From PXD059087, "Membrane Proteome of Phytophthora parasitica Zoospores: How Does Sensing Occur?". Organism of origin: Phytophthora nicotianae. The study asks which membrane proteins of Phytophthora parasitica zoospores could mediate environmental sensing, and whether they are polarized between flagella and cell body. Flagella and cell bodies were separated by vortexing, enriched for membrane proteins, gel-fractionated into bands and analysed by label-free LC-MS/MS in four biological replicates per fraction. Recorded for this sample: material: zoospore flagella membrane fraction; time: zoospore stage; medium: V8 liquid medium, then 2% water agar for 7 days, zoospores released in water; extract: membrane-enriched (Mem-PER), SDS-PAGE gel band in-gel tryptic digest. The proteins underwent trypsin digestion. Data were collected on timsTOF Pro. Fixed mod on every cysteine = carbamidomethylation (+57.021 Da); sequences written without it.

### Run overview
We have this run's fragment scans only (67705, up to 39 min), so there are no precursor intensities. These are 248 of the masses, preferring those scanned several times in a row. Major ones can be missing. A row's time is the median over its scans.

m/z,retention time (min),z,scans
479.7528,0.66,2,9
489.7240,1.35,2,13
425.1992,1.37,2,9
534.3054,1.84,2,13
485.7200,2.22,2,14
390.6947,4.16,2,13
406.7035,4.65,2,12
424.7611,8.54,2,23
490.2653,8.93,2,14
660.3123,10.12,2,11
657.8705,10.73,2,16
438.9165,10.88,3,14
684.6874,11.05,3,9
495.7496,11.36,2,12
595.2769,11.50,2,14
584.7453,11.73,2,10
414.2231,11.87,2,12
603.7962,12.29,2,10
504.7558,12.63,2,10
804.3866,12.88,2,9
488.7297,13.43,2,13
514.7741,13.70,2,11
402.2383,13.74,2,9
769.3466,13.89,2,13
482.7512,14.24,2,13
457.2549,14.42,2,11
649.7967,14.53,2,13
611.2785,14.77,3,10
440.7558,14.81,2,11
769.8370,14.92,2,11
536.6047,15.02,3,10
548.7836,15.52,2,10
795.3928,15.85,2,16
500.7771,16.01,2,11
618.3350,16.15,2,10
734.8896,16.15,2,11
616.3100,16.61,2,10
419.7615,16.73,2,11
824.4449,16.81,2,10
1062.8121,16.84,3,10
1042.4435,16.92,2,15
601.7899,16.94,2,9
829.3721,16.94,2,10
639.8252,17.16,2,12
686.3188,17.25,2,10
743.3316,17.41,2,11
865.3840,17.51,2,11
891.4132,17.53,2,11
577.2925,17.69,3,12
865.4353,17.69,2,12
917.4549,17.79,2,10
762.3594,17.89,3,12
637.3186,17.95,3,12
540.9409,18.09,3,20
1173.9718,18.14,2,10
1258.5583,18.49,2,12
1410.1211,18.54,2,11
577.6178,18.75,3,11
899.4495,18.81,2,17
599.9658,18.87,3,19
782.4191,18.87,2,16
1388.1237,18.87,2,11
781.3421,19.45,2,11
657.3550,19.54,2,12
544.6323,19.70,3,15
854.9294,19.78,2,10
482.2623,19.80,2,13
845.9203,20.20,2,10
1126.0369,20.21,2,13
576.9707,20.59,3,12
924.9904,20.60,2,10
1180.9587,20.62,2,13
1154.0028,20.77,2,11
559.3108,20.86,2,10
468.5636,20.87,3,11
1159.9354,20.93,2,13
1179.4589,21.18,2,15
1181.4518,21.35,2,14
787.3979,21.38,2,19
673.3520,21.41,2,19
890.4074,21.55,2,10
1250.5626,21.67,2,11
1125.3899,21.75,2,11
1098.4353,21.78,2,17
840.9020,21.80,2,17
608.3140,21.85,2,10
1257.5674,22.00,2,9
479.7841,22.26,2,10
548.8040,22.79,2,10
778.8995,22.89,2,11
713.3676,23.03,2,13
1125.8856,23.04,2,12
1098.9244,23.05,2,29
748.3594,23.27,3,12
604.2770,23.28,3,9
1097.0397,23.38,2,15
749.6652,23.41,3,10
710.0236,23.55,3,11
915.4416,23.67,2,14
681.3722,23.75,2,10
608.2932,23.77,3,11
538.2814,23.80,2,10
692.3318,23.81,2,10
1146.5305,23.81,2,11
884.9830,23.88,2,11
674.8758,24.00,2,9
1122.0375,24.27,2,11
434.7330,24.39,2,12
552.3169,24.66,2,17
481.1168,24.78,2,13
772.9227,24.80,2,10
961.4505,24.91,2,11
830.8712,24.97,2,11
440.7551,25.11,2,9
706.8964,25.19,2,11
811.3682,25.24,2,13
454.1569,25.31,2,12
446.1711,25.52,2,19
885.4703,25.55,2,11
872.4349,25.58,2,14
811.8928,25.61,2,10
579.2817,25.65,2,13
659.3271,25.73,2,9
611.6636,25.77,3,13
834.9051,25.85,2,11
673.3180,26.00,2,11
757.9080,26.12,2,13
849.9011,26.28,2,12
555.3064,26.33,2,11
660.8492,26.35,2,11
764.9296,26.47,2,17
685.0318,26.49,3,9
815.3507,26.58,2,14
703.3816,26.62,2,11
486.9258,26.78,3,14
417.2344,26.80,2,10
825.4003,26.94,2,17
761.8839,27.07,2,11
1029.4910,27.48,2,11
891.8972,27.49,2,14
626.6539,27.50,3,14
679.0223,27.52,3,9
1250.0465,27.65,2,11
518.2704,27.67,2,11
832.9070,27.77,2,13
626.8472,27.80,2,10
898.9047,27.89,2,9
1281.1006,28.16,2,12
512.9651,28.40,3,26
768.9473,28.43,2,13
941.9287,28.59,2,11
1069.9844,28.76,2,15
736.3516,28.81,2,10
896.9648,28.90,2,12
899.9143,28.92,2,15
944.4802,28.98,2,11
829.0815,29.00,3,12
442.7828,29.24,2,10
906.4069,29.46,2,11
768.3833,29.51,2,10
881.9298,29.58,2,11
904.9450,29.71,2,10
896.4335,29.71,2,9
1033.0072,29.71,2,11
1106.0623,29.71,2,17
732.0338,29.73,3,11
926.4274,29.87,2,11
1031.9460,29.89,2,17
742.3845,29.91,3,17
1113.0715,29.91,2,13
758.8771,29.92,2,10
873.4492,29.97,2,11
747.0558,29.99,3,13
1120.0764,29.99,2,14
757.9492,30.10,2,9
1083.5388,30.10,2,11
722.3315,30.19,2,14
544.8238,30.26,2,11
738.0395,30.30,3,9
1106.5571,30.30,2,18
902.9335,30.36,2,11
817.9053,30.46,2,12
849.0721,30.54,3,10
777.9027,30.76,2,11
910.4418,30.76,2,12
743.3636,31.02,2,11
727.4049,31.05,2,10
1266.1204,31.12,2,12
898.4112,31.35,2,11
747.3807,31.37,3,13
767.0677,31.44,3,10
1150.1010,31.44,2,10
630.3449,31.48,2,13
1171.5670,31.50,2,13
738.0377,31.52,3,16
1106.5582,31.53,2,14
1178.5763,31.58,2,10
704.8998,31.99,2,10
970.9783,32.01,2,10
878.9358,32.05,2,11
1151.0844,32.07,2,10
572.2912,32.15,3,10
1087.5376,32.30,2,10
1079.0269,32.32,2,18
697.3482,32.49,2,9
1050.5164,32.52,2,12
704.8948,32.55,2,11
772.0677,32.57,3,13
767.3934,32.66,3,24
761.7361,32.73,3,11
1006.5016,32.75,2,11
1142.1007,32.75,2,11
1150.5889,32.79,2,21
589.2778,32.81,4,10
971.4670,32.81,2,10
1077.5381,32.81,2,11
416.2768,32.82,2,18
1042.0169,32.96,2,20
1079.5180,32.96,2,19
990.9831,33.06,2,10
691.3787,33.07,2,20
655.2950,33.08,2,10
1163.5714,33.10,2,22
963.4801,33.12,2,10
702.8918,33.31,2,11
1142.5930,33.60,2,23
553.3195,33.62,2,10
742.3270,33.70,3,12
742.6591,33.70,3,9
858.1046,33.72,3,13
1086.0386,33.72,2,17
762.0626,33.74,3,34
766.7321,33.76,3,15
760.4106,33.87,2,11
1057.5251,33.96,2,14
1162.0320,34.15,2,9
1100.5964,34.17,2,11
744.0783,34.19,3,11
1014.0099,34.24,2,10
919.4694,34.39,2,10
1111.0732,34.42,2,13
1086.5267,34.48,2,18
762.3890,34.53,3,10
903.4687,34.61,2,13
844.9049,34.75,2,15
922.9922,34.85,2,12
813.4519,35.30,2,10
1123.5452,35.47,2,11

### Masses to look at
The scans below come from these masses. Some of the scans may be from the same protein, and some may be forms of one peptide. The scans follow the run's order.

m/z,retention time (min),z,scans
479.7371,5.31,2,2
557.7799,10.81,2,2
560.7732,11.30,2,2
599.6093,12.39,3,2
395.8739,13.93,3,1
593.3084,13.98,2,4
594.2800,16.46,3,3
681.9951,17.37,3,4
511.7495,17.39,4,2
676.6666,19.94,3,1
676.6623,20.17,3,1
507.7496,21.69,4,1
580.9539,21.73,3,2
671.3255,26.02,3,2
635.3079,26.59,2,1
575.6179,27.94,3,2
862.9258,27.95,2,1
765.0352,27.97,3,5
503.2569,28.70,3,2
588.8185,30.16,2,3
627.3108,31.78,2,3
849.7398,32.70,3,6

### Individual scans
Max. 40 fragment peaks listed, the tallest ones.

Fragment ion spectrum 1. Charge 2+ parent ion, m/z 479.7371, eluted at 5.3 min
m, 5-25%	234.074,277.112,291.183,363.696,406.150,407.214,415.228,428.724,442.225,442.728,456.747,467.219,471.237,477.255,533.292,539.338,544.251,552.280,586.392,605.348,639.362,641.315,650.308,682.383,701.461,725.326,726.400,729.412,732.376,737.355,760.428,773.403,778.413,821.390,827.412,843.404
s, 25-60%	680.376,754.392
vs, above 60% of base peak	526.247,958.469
ID: DYKHPLEG, 99%
Protein: Aquaporin-7 (AM587_10000375, A0A0W8CK69)
Peaks accounted for: y5 (552.280), y6 (680.376), b4 (544.251), b5 (641.315), b6 (754.392), b7^2 (442.225), b4-H2O (526.247), b6-NH3 (737.355), a6 (726.400), p (958.469)

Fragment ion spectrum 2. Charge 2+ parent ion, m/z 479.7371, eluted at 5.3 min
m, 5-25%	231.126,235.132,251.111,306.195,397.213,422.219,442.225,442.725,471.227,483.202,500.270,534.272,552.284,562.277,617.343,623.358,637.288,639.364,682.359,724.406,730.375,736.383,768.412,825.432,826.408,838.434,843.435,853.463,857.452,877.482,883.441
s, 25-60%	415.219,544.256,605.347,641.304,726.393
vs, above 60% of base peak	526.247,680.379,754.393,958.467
Same precursor as scan 1 and at about the same time. Shared peaks include that scan's b4, b5, b6, b7^2, y5 and y6.
ID: DYKHPLEG, 99%
Protein: Aquaporin-7 (AM587_10000375, A0A0W8CK69)
Peaks accounted for: y4 (415.219), y5 (552.284), y6 (680.379), y7 (843.435), y7^2 (422.219), b4 (544.256), b5 (641.304), b6 (754.393), b7 (883.441), b7^2 (442.225), y4-H2O (397.213), y5-H2O (534.272), y7-H2O (825.432), y7-NH3 (826.408), b4-H2O (526.247), b6-H2O (736.383), p-NH3^2 (471.227), p (958.467)

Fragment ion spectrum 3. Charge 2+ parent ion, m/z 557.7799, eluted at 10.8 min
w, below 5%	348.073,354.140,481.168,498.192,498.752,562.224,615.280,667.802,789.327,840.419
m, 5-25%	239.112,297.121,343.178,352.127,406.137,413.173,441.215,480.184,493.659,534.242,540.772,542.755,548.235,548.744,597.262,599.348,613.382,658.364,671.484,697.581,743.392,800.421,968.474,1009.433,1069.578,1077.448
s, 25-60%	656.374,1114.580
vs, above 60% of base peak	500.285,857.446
ID: EQGGSGVPLDR, 99%
Protein: Uncharacterized protein (AM587_10007889, A0A0W8DAS2)
Peaks accounted for: y4 (500.285), y5 (599.348), y6 (656.374), y7 (743.392), y8 (800.421), y9 (857.446), b7 (615.280), y9-NH3 (840.419), y10-NH3 (968.474), b3-H2O (297.121), b4-H2O (354.140), b6-H2O (498.192), b7-H2O (597.262)

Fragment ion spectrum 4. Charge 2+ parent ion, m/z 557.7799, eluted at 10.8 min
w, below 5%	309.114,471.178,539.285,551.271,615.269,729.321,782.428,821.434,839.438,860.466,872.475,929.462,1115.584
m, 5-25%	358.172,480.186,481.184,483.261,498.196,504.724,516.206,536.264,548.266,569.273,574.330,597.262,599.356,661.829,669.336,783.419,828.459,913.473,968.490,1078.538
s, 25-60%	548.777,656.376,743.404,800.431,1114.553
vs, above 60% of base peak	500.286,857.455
The same precursor as scan 3 and at about the same time. Recurring here: scan 3's b7, y4, y5, y6, y7, y8 and y9.
ID: EQGGSGVPLDR, 99%
Protein: Uncharacterized protein (AM587_10007889, A0A0W8DAS2)
Peaks accounted for: y4 (500.286), y5 (599.356), y6 (656.376), y7 (743.404), y8 (800.431), y9 (857.455), b6 (516.206), b7 (615.269), y4-NH3 (483.261), y8-H2O (782.428), y9-H2O (839.438), y10-NH3 (968.490), b6-H2O (498.196), b7-H2O (597.262), p-H2O^2 (548.777), p (1114.553)

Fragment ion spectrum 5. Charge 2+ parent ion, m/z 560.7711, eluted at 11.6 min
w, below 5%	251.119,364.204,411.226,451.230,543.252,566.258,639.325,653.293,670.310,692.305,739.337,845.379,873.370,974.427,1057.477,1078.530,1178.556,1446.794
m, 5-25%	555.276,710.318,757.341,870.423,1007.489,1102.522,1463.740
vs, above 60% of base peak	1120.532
ID: (ac)-AHLSDSGYTK, 99%
Protein: Aquaporin-7 (AM587_10000375, A0A0W8CK69)
Peaks accounted for: y3 (411.226), y5 (555.276), y6 (670.310), y7 (757.341), y8 (870.423), y9 (1007.489), b2 (251.119), b3 (364.204), b4 (451.230), b5 (566.258), b6 (653.293), b7 (710.318), b8 (873.370), b9 (974.427), y7-H2O (739.337), b7-H2O (692.305), a8 (845.379), p (1120.532)

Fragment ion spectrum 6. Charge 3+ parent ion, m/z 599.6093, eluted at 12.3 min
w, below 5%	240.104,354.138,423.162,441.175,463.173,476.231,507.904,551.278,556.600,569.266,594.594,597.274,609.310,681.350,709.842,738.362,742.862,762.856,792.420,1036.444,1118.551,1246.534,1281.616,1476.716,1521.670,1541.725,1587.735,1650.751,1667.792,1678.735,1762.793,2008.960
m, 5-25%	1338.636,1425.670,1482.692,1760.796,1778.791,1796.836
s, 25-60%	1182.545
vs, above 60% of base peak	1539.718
Against scan 3, this peptide measures about 682.26 Da heavier. Moved by the same mass: scan 3's y4 to 1182.545 (y9 here), y5 to 1281.616 (y10 here), y6 to 1338.636 (y11 here), y7 to 1425.670 (y12 here), y8 to 1482.692 (y13 here).
ID: EQGGSGVPLDRDEYM(ox)K, 90%
Protein: Uncharacterized protein (AM587_10007889, A0A0W8DAS2)
Peaks accounted for: y9 (1182.545), y10 (1281.616), y11 (1338.636), y12 (1425.670), y13 (1482.692), y14 (1539.718), y9-CH4SO (1118.551), y15-NH3 (1650.751), b4-H2O (354.138), b5-H2O (441.175)

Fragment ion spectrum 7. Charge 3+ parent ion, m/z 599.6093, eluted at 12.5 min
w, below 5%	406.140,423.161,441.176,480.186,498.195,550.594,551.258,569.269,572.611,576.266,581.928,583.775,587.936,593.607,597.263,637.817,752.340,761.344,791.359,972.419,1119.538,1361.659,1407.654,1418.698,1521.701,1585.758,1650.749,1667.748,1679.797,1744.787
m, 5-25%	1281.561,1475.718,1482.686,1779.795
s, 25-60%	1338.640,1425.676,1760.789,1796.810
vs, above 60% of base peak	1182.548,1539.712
The same precursor as scan 6 and at about the same time. Shared peaks include that scan's y9, y11, y12, y13 and y14.
ID: EQGGSGVPLDRDEYM(ox)K, 99%
Protein: Uncharacterized protein (AM587_10007889, A0A0W8DAS2)
Peaks accounted for: y7 (972.419), y9 (1182.548), y11 (1338.640), y12 (1425.676), y13 (1482.686), y14 (1539.712), y15 (1667.748), b14^2 (752.340), y12-H2O (1407.654), y13-CH4SO (1418.698), y14-CH4SO (1475.718), y14-H2O (1521.701), y14-H2O^2 (761.344), y15-NH3 (1650.749), b5-H2O (441.176), b6-H2O (498.195), b7-H2O (597.263), p-H2O^3 (593.607), p (1796.810)

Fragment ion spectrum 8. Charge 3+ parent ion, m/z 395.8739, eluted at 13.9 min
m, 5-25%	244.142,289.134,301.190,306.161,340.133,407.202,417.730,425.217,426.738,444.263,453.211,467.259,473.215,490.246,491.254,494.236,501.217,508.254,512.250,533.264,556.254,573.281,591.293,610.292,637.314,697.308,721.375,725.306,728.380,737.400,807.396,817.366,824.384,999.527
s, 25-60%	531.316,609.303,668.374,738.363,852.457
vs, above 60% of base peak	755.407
ID: WFPSHSVTPK, 99%
Protein: Uncharacterized protein (AM587_10007889, A0A0W8DAS2)
Peaks accounted for: y5 (531.316), y6 (668.374), y7 (755.407), y8 (852.457), y8^2 (426.738), y9 (999.527), y7-H2O (737.400), y8-H2O^2 (417.730), a2 (306.161), int. HSVT (425.217), int. PSHSV (508.254), int. PSHSVT (609.303)

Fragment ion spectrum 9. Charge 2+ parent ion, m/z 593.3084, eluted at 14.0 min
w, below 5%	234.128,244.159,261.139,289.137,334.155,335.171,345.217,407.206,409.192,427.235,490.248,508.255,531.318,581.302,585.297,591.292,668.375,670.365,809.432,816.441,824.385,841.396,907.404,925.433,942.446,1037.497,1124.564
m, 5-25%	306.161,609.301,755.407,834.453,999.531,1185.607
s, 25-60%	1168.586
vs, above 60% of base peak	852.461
The same neutral mass as scan 8, in a different charge state and at about the same time. The peaks in common include scan 8's y5, y6, y7, y8 and y9.
ID: WFPSHSVTPK, 99%
Protein: Uncharacterized protein (AM587_10007889, A0A0W8DAS2)
Peaks accounted for: y3 (345.217), y5 (531.318), y6 (668.375), y7 (755.407), y8 (852.461), y9 (999.531), b2 (334.155), b7 (841.396), b8 (942.446), y8-H2O (834.453), a2 (306.161), p (1185.607), int. PSHSV (508.255), int. PSHSVT (609.301)

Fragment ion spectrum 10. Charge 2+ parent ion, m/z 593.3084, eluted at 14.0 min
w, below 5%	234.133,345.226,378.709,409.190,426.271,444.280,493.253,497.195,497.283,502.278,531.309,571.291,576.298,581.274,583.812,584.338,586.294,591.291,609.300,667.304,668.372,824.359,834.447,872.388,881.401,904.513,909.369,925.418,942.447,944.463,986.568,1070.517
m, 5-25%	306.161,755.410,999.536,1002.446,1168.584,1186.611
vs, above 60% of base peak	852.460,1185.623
The same precursor as scan 9 and at about the same time. The peaks in common include scan 9's b8, y5, y6, y7, y8 and y9.
ID: WFPSHSVTPK, 99%
Protein: Uncharacterized protein (AM587_10007889, A0A0W8DAS2)
Peaks accounted for: y4 (444.280), y5 (531.309), y6 (668.372), y7 (755.410), y8 (852.460), y9 (999.536), b8 (942.447), y4-H2O (426.271), y8-H2O (834.447), a2 (306.161), int. PSHSVT (609.300)

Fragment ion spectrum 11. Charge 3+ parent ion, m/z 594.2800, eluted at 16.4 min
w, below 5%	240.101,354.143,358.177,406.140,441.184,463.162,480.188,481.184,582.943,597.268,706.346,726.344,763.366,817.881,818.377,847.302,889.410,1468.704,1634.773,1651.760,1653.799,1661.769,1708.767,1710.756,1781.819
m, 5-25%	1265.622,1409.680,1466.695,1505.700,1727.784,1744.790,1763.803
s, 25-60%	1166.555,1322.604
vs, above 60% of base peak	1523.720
Against scan 6, this peptide measures about 15.99 Da lighter. Shifted by that mass: scan 6's y9 to 1166.555, y10 to 1265.622, y12 to 1409.680, y13 to 1466.695, y14 to 1523.720.
ID: EQGGSGVPLDRDEYMK, 90%
Protein: Uncharacterized protein (AM587_10007889, A0A0W8DAS2)
Peaks accounted for: y9 (1166.555), y10 (1265.622), y12 (1409.680), y13 (1466.695), y14 (1523.720), y14-H2O (1505.700), y15-NH3^2 (817.881), b2-H2O (240.101), b4-H2O (354.143), b7-H2O (597.268), b13-H2O (1322.604), int. PLDRDE (726.344)

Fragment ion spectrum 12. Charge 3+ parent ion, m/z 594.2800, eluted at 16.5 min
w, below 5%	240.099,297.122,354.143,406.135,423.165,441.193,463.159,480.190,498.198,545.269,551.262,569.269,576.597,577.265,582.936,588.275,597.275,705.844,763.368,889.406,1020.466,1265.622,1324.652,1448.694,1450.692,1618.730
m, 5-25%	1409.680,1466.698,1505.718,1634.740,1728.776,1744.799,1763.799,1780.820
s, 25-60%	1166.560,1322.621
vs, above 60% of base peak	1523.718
The same precursor as scan 11 and at about the same time. Recurring here: that scan's y9, y10, y12, y13 and y14.
ID: EQGGSGVPLDRDEYMK, 90%
Protein: Uncharacterized protein (AM587_10007889, A0A0W8DAS2)
Peaks accounted for: y9 (1166.560), y10 (1265.622), y12 (1409.680), y13 (1466.698), y14 (1523.718), y15^3 (551.262), b15 (1634.740), y13-H2O (1448.694), y14-H2O (1505.718), b2-H2O (240.099), b3-H2O (297.122), b4-H2O (354.143), b6-H2O (498.198), b12-H2O^2 (597.275), p-H2O^3 (588.275), p (1780.820)

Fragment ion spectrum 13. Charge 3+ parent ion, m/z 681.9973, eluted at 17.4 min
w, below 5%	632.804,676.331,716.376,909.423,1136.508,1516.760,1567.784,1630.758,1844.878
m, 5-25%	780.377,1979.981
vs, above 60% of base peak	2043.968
ID: AQDVDHELPMKPITM(ox)M(ox)R, 90%
Protein: Uncharacterized protein (AM587_10007889, A0A0W8DAS2)
Peaks accounted for: y6 (780.377), y15 (1844.878), b10 (1136.508), b11^2 (632.804), y6-CH4SO (716.376), p (2043.968)

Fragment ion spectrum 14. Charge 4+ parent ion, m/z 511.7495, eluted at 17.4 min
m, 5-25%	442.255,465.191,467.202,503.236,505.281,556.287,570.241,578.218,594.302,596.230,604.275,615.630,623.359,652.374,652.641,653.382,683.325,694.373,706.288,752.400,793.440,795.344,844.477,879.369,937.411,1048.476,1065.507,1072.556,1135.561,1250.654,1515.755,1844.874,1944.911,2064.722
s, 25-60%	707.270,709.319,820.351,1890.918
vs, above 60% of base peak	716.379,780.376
ID: AQDVDHELPMKPITM(ox)M(ox)R, 90%
Protein: Uncharacterized protein (AM587_10007889, A0A0W8DAS2)
Peaks accounted for: y4 (570.241), y5 (683.325), y6 (780.376), y12 (1515.755), y15 (1844.874), y15^3 (615.630), b9^2 (503.236), y6-CH4SO (716.379), y7-CH4SO (844.477)

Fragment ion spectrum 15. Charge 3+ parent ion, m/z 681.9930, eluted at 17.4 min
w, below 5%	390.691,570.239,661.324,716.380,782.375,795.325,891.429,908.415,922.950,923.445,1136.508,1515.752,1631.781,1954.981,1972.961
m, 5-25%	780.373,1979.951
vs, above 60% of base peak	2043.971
Same neutral mass as scan 14, in a different charge state and at about the same time. The peaks in common include that scan's y4, y6 and y12.
ID: AQDVDHELPMKPITM(ox)M(ox)R, 99%
Protein: Uncharacterized protein (AM587_10007889, A0A0W8DAS2)
Peaks accounted for: y4 (570.239), y6 (780.373), y6^2 (390.691), y12 (1515.752), y15^2 (922.950), y16 (1972.961), b7 (795.325), b8 (908.415), b10 (1136.508), y6-CH4SO (716.380), p (2043.971)

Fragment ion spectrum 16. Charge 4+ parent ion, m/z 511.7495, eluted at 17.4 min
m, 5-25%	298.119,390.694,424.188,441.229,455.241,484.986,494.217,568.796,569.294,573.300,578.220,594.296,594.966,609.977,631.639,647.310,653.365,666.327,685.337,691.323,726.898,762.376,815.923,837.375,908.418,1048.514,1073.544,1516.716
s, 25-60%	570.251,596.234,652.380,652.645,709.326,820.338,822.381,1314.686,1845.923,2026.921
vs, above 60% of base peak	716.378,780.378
Same neutral mass as scan 15, in a different charge state and at about the same time. The peaks in common include scan 15's b8, y6 and y6^2.
ID: AQDVDHELPMKPITM(ox)M(ox)R, 60%
Protein: Uncharacterized protein (AM587_10007889, A0A0W8DAS2), if the peptide is right
Peaks accounted for: y6 (780.378), y6^2 (390.694), y9^2 (568.796), b8 (908.418), y6-CH4SO (716.378), y6-H2O (762.376), y11-CH4SO (1314.686)

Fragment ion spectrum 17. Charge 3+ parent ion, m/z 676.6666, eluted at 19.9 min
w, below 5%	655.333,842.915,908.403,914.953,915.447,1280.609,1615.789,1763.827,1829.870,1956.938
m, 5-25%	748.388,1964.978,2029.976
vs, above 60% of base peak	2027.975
ID: AQDVDHELPM(ox)KPITMMR, 90%
Protein: Uncharacterized protein (AM587_10007889, A0A0W8DAS2)
Peaks accounted for: y6 (748.388), y15^2 (914.953), y16 (1956.938), b8 (908.403), b11 (1280.609), p-CH4SO^3 (655.333), p (2027.975), y15^2 M+1 (915.447)

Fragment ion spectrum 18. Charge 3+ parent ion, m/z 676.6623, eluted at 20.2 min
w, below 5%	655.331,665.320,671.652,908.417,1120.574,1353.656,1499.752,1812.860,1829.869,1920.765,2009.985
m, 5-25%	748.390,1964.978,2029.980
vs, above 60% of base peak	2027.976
ID: AQDVDHELPM(ox)KPITMMR, 55%
Protein: Uncharacterized protein (AM587_10007889, A0A0W8DAS2), if the peptide is right
Peaks accounted for: y6 (748.390), y9 (1120.574), y12 (1499.752), b8 (908.417), p-CH4SO^3 (655.331), p (2027.976)

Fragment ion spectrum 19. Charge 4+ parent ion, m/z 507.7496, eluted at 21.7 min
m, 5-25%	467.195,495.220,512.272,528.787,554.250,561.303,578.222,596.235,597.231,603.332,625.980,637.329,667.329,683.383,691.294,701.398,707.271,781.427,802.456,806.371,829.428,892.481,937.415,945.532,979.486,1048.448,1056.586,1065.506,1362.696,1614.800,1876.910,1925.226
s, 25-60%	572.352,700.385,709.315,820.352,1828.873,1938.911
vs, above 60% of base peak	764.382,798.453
Compared with scan 14, this peptide measures about 16.00 Da lighter. Shifted by that mass: that scan's y4 to 554.250, y5 to 667.329, y6 to 764.382, y15 to 1828.873.
ID: AQDVDHELPMKPITM(ox)MR, 50%; AQDVDHELPMKPITMM(ox)R, 35%
The site of the modification is ambiguous.
Protein: Uncharacterized protein (AM587_10007889, A0A0W8DAS2)
Peaks accounted for (best match): y4 (554.250), y5 (667.329), y6 (764.382), y7 (892.481), y11 (1362.696), y13 (1614.800), y15 (1828.873), y5-CH4SO (603.332), y6-CH4SO (700.385), y16-H2O (1938.911), int. DHEL (495.220)

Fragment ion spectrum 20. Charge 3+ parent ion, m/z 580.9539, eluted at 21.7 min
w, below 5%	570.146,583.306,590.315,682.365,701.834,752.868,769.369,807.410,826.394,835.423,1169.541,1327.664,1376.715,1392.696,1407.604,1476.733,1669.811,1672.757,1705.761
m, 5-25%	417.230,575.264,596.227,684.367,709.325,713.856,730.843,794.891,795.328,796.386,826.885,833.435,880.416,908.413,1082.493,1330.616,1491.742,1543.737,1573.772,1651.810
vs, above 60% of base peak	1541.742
Compared with scan 15, this peptide measures about 303.12 Da lighter. The peaks in common include that scan's b7 and b8. Shifted by that mass: that scan's y16 to 1669.811 (y14 here).
ID: AQDVDHELPM(ox)KPITM, 90%
Protein: Uncharacterized protein (AM587_10007889, A0A0W8DAS2)
Peaks accounted for: y7 (833.435), y11 (1327.664), y12^2 (713.856), y13 (1541.742), y14 (1669.811), b7 (795.328), b8 (908.413), b14^2 (796.386), y14-H2O (1651.810), y14-H2O^2 (826.394), y14-NH3^2 (826.885), b14-H2O (1573.772), a8 (880.416), p-NH3^3 (575.264)

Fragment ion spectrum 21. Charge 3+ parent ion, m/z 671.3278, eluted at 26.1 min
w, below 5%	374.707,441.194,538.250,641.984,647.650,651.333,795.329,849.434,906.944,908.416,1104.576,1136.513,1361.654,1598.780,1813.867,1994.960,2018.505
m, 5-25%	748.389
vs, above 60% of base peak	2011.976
Relative to scan 17, the neutral mass is about 16.02 Da lighter. Shared peaks include that scan's b8 and y6. Shifted by that mass, divided by the ion's charge: that scan's y15^2 to 906.944.
ID: AQDVDHELPMKPITMMR, 99%
Protein: Uncharacterized protein (AM587_10007889, A0A0W8DAS2)
Peaks accounted for: y4 (538.250), y5 (651.333), y6 (748.389), y9 (1104.576), y13 (1598.780), y14^2 (849.434), y15^2 (906.944), y16^3 (647.650), b7 (795.329), b8 (908.416), b10 (1136.513), b12 (1361.654), p (2011.976)

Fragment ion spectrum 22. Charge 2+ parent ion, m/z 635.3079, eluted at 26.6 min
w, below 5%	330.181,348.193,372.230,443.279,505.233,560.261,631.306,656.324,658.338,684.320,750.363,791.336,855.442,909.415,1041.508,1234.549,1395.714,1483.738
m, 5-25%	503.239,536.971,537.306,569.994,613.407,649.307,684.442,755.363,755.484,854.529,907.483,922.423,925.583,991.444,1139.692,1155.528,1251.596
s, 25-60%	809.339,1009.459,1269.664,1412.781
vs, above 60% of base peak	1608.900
ID: LFSLCAGW(ox)GSR, 35%
Protein: Aquaporin-7 (AM587_10000375, A0A0W8CK69), if the peptide is right
Peaks accounted for: y6 (649.307), y7 (809.339), y8 (922.423), y9 (1009.459), y9^2 (505.233), b3 (348.193), y4-H2O (503.239), y5-H2O (560.261), y7-H2O (791.336), y9-H2O (991.444), b3-H2O (330.181)

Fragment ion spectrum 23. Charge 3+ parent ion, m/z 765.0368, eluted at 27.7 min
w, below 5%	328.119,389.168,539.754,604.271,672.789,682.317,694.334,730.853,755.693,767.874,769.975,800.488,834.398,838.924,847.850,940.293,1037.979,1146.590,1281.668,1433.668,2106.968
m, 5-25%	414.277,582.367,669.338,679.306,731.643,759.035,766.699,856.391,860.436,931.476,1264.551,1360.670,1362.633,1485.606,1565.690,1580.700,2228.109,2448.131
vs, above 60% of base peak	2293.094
ID: DKDGYVGVQDADVAM(ox)MPAPVAK, 70%; DKDGYVGVQDADVAMM(ox)PAPVAK, 15%
The site of the modification is ambiguous.
Protein: Aquaporin-7 (AM587_10000375, A0A0W8CK69)
Peaks accounted for (best match): y4 (414.277), y6 (582.367), y8 (860.436), y9 (931.476), b8 (834.398), b13 (1362.633), b14 (1433.668), b15 (1580.700), b16^2 (856.391), b16-NH3^2 (847.850), p-H2O^3 (759.035), p (2293.094)

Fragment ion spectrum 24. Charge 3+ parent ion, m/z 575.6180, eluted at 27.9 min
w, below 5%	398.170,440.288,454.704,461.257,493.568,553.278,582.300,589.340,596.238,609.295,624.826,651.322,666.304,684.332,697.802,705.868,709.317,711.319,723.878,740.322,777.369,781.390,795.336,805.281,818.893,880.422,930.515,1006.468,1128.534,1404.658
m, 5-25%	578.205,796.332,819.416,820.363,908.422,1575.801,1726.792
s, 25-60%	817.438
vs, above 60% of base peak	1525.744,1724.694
Relative to scan 20, this peptide measures about 16.01 Da lighter. Shared peaks include scan 20's b7 and b8. Moved by the same mass, divided by the ion's charge: scan 20's y7 to 817.438, y12^2 to 705.868, y13 to 1525.744.
ID: AQDVDHELPMKPITM, 85%
Protein: Uncharacterized protein (AM587_10007889, A0A0W8DAS2)
Peaks accounted for: y5 (589.340), y7 (817.438), y8 (930.515), y12^2 (705.868), y13 (1525.744), b7 (795.336), b7^2 (398.170), b8 (908.422), b8^2 (454.704), b14 (1575.801), y14-NH3^2 (818.893), a8 (880.422), int. KPIT (440.288)

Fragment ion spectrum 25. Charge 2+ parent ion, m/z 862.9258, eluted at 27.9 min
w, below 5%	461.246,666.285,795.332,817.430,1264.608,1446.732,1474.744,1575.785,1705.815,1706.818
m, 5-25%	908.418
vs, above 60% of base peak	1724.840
Same neutral mass as scan 24, at another charge and at about the same time. Shared peaks include scan 24's b7, b8, b14 and y7.
ID: AQDVDHELPMKPITM, 90%
Protein: Uncharacterized protein (AM587_10007889, A0A0W8DAS2)
Peaks accounted for: y4 (461.246), y7 (817.430), b6 (666.285), b7 (795.332), b8 (908.418), b11 (1264.608), b13 (1474.744), b14 (1575.785), p (1724.840)

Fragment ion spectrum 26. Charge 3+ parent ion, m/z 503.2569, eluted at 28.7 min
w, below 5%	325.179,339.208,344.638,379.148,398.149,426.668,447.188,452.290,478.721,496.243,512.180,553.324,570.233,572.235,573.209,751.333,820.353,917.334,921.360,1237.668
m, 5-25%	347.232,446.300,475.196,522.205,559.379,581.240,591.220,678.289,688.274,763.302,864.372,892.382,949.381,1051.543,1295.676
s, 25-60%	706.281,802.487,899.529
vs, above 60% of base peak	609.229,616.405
ID: PDHGDSPWGIVSIK, 99%
Protein: Uncharacterized protein (AM587_10007889, A0A0W8DAS2)
Peaks accounted for: y3 (347.232), y4 (446.300), y5 (559.379), y6 (616.405), y7 (802.487), y8 (899.529), y12 (1295.676), b6 (609.229), b7 (706.281), b9 (949.381), b9^2 (475.196), b6-H2O (591.220), b7-H2O (688.274), b7-H2O^2 (344.638), a7 (678.289)

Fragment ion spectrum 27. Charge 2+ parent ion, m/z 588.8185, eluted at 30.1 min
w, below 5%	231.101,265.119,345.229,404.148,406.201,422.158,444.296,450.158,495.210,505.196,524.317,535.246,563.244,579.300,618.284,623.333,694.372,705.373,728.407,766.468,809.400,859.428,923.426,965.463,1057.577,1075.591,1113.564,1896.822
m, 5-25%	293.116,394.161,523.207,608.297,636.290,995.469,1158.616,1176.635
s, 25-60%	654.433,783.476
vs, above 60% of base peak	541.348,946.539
ID: TEYELPVLGR, 99%
Protein: Uncharacterized protein (AM587_10007889, A0A0W8DAS2)
Peaks accounted for: y3 (345.229), y4 (444.296), y5 (541.348), y6 (654.433), y7 (783.476), y8 (946.539), y9 (1075.591), b2 (231.101), b3 (394.161), b4 (523.207), b5 (636.290), y5-NH3 (524.317), y9-H2O (1057.577), b4-H2O (505.196), b5-H2O (618.284), a4 (495.210), a5 (608.297), p (1176.635), int. EY-CO (265.119), int. EY (293.116), int. EYE-H2O (404.148), int. YEL (406.201), int. EYE (422.158), int. EYEL (535.246)

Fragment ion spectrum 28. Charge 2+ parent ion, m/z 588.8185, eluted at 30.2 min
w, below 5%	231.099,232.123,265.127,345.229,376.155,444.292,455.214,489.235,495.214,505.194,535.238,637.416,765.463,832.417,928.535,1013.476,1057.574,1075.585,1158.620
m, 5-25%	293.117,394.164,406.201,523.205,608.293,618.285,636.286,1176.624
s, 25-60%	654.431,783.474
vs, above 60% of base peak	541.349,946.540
Same precursor as scan 27 and at about the same time. Shared peaks include scan 27's b5, y3, y4, y5, y6, y7, y8 and y9.
ID: TEYELPVLGR, 99%
Protein: Uncharacterized protein (AM587_10007889, A0A0W8DAS2)
Peaks accounted for: y3 (345.229), y4 (444.292), y5 (541.349), y6 (654.431), y7 (783.474), y8 (946.540), y9 (1075.585), b2 (231.099), b3 (394.164), b4 (523.205), b5 (636.286), b7 (832.417), y6-NH3 (637.416), y7-H2O (765.463), y8-H2O (928.535), y9-H2O (1057.574), b3-H2O (376.155), b4-H2O (505.194), b5-H2O (618.285), a4 (495.214), a5 (608.293), int. EY (293.117), int. YEL (406.201)

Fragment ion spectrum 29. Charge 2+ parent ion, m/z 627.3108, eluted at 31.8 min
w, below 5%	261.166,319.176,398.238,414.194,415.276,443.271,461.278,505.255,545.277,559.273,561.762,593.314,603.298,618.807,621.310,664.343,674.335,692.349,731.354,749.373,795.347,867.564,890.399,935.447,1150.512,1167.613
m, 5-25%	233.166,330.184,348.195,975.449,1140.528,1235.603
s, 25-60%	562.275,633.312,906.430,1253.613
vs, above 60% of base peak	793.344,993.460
ID: LFSLCAGWGSR, 99%
Protein: Aquaporin-7 (AM587_10000375, A0A0W8CK69)
Peaks accounted for: y3 (319.176), y4 (505.255), y5 (562.275), y6 (633.312), y7 (793.344), y8 (906.430), y9 (993.460), y10 (1140.528), b2 (261.166), b3 (348.195), b4 (461.278), b5 (621.310), b6 (692.349), b7 (749.373), b8 (935.447), y9-H2O (975.449), y10-H2O^2 (561.762), b3-H2O (330.184), b4-H2O (443.271), b5-H2O (603.298), b6-H2O (674.335), b7-H2O (731.354), a2 (233.166), a5 (593.314), p-NH3^2 (618.807), p (1253.613)

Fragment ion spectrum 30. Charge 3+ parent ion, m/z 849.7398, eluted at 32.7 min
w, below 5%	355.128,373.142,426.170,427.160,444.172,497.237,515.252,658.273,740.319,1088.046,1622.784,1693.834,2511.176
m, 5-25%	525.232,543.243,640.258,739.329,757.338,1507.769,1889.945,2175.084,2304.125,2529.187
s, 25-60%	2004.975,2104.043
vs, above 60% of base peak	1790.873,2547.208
ID: ENEAVDVPADPDHGDSPWGIVSIK, 90%
Protein: Uncharacterized protein (AM587_10007889, A0A0W8DAS2)
Peaks accounted for: y14 (1507.769), y15 (1622.784), y16 (1693.834), y17 (1790.873), y18 (1889.945), y19 (2004.975), y20 (2104.043), y21 (2175.084), y21^2 (1088.046), y22 (2304.125), b3 (373.142), b4 (444.172), b5 (543.243), b6 (658.273), b7 (757.338), b3-H2O (355.128), b4-H2O (426.170), b5-H2O (525.232), b6-H2O (640.258), b7-H2O (739.329), b7-NH3 (740.319), a5 (515.252), p (2547.208)

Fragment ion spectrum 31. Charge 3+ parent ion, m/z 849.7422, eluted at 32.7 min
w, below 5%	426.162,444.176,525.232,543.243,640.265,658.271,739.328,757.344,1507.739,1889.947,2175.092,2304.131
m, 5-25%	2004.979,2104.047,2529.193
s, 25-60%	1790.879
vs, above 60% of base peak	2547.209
The same precursor as scan 30 and at about the same time. Shared peaks include that scan's b6, b7, y17, y18, y19, y20, y21 and y22.
ID: ENEAVDVPADPDHGDSPWGIVSIK, 90%
Protein: Uncharacterized protein (AM587_10007889, A0A0W8DAS2)
Peaks accounted for: y17 (1790.879), y18 (1889.947), y19 (2004.979), y20 (2104.047), y21 (2175.092), y22 (2304.131), b4 (444.176), b5 (543.243), b6 (658.271), b7 (757.344), b4-H2O (426.162), b5-H2O (525.232), b6-H2O (640.265), b7-H2O (739.328), p (2547.209)

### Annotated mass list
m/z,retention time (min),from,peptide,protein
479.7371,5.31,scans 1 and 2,DYKHPLEG,Aquaporin-7 (A0A0W8CK69)
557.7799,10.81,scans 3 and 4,EQGGSGVPLDR,Uncharacterized protein (A0A0W8DAS2)
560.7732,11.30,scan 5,(ac)-AHLSDSGYTK,Aquaporin-7 (A0A0W8CK69)
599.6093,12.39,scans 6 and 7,EQGGSGVPLDRDEYM(ox)K,Uncharacterized protein (A0A0W8DAS2)
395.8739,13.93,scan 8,WFPSHSVTPK,Uncharacterized protein (A0A0W8DAS2)
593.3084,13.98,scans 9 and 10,WFPSHSVTPK,Uncharacterized protein (A0A0W8DAS2)
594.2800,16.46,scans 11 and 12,EQGGSGVPLDRDEYMK,Uncharacterized protein (A0A0W8DAS2)
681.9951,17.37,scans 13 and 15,AQDVDHELPMKPITM(ox)M(ox)R,Uncharacterized protein (A0A0W8DAS2)
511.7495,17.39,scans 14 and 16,AQDVDHELPMKPITM(ox)M(ox)R,Uncharacterized protein (A0A0W8DAS2)
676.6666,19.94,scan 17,AQDVDHELPM(ox)KPITMMR,Uncharacterized protein (A0A0W8DAS2)
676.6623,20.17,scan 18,AQDVDHELPM(ox)KPITMMR (uncertain),"Uncharacterized protein (A0A0W8DAS2), if the peptide is right"
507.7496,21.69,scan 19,AQDVDHELPMKPITM(ox)MR (site uncertain),Uncharacterized protein (A0A0W8DAS2)
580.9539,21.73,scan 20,AQDVDHELPM(ox)KPITM,Uncharacterized protein (A0A0W8DAS2)
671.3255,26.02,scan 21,AQDVDHELPMKPITMMR,Uncharacterized protein (A0A0W8DAS2)
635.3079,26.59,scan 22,LFSLCAGW(ox)GSR (only a guess),"Aquaporin-7 (A0A0W8CK69), if the peptide is right"
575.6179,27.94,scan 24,AQDVDHELPMKPITM,Uncharacterized protein (A0A0W8DAS2)
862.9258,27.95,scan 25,AQDVDHELPMKPITM,Uncharacterized protein (A0A0W8DAS2)
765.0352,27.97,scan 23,DKDGYVGVQDADVAM(ox)MPAPVAK (site uncertain),Aquaporin-7 (A0A0W8CK69)
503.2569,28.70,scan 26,PDHGDSPWGIVSIK,Uncharacterized protein (A0A0W8DAS2)
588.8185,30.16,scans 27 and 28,TEYELPVLGR,Uncharacterized protein (A0A0W8DAS2)
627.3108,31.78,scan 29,LFSLCAGWGSR,Aquaporin-7 (A0A0W8CK69)
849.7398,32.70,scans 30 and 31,ENEAVDVPADPDHGDSPWGIVSIK,Uncharacterized protein (A0A0W8DAS2)

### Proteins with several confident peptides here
- Scans 1, 2, 5, 23 and 29: 4 peptides of Aquaporin-7 (AM587_10000375, A0A0W8CK69). These scans cover residues 2-33, 239-249 and 287-294 of its 294 residues. Scan 22 may belong here too.
- Scans 3, 4, 6, 7, 8, 9, 10, 11, 12, 13, 14, 15, 17, 19, 20, 21, 24, 25, 26, 27, 28, 30 and 31: 8 peptides of Uncharacterized protein (AM587_10007889, A0A0W8DAS2). These scans cover residues 135-154, 172-212 and 218-233 of its 247 residues. Scans 16 and 18 may belong here too.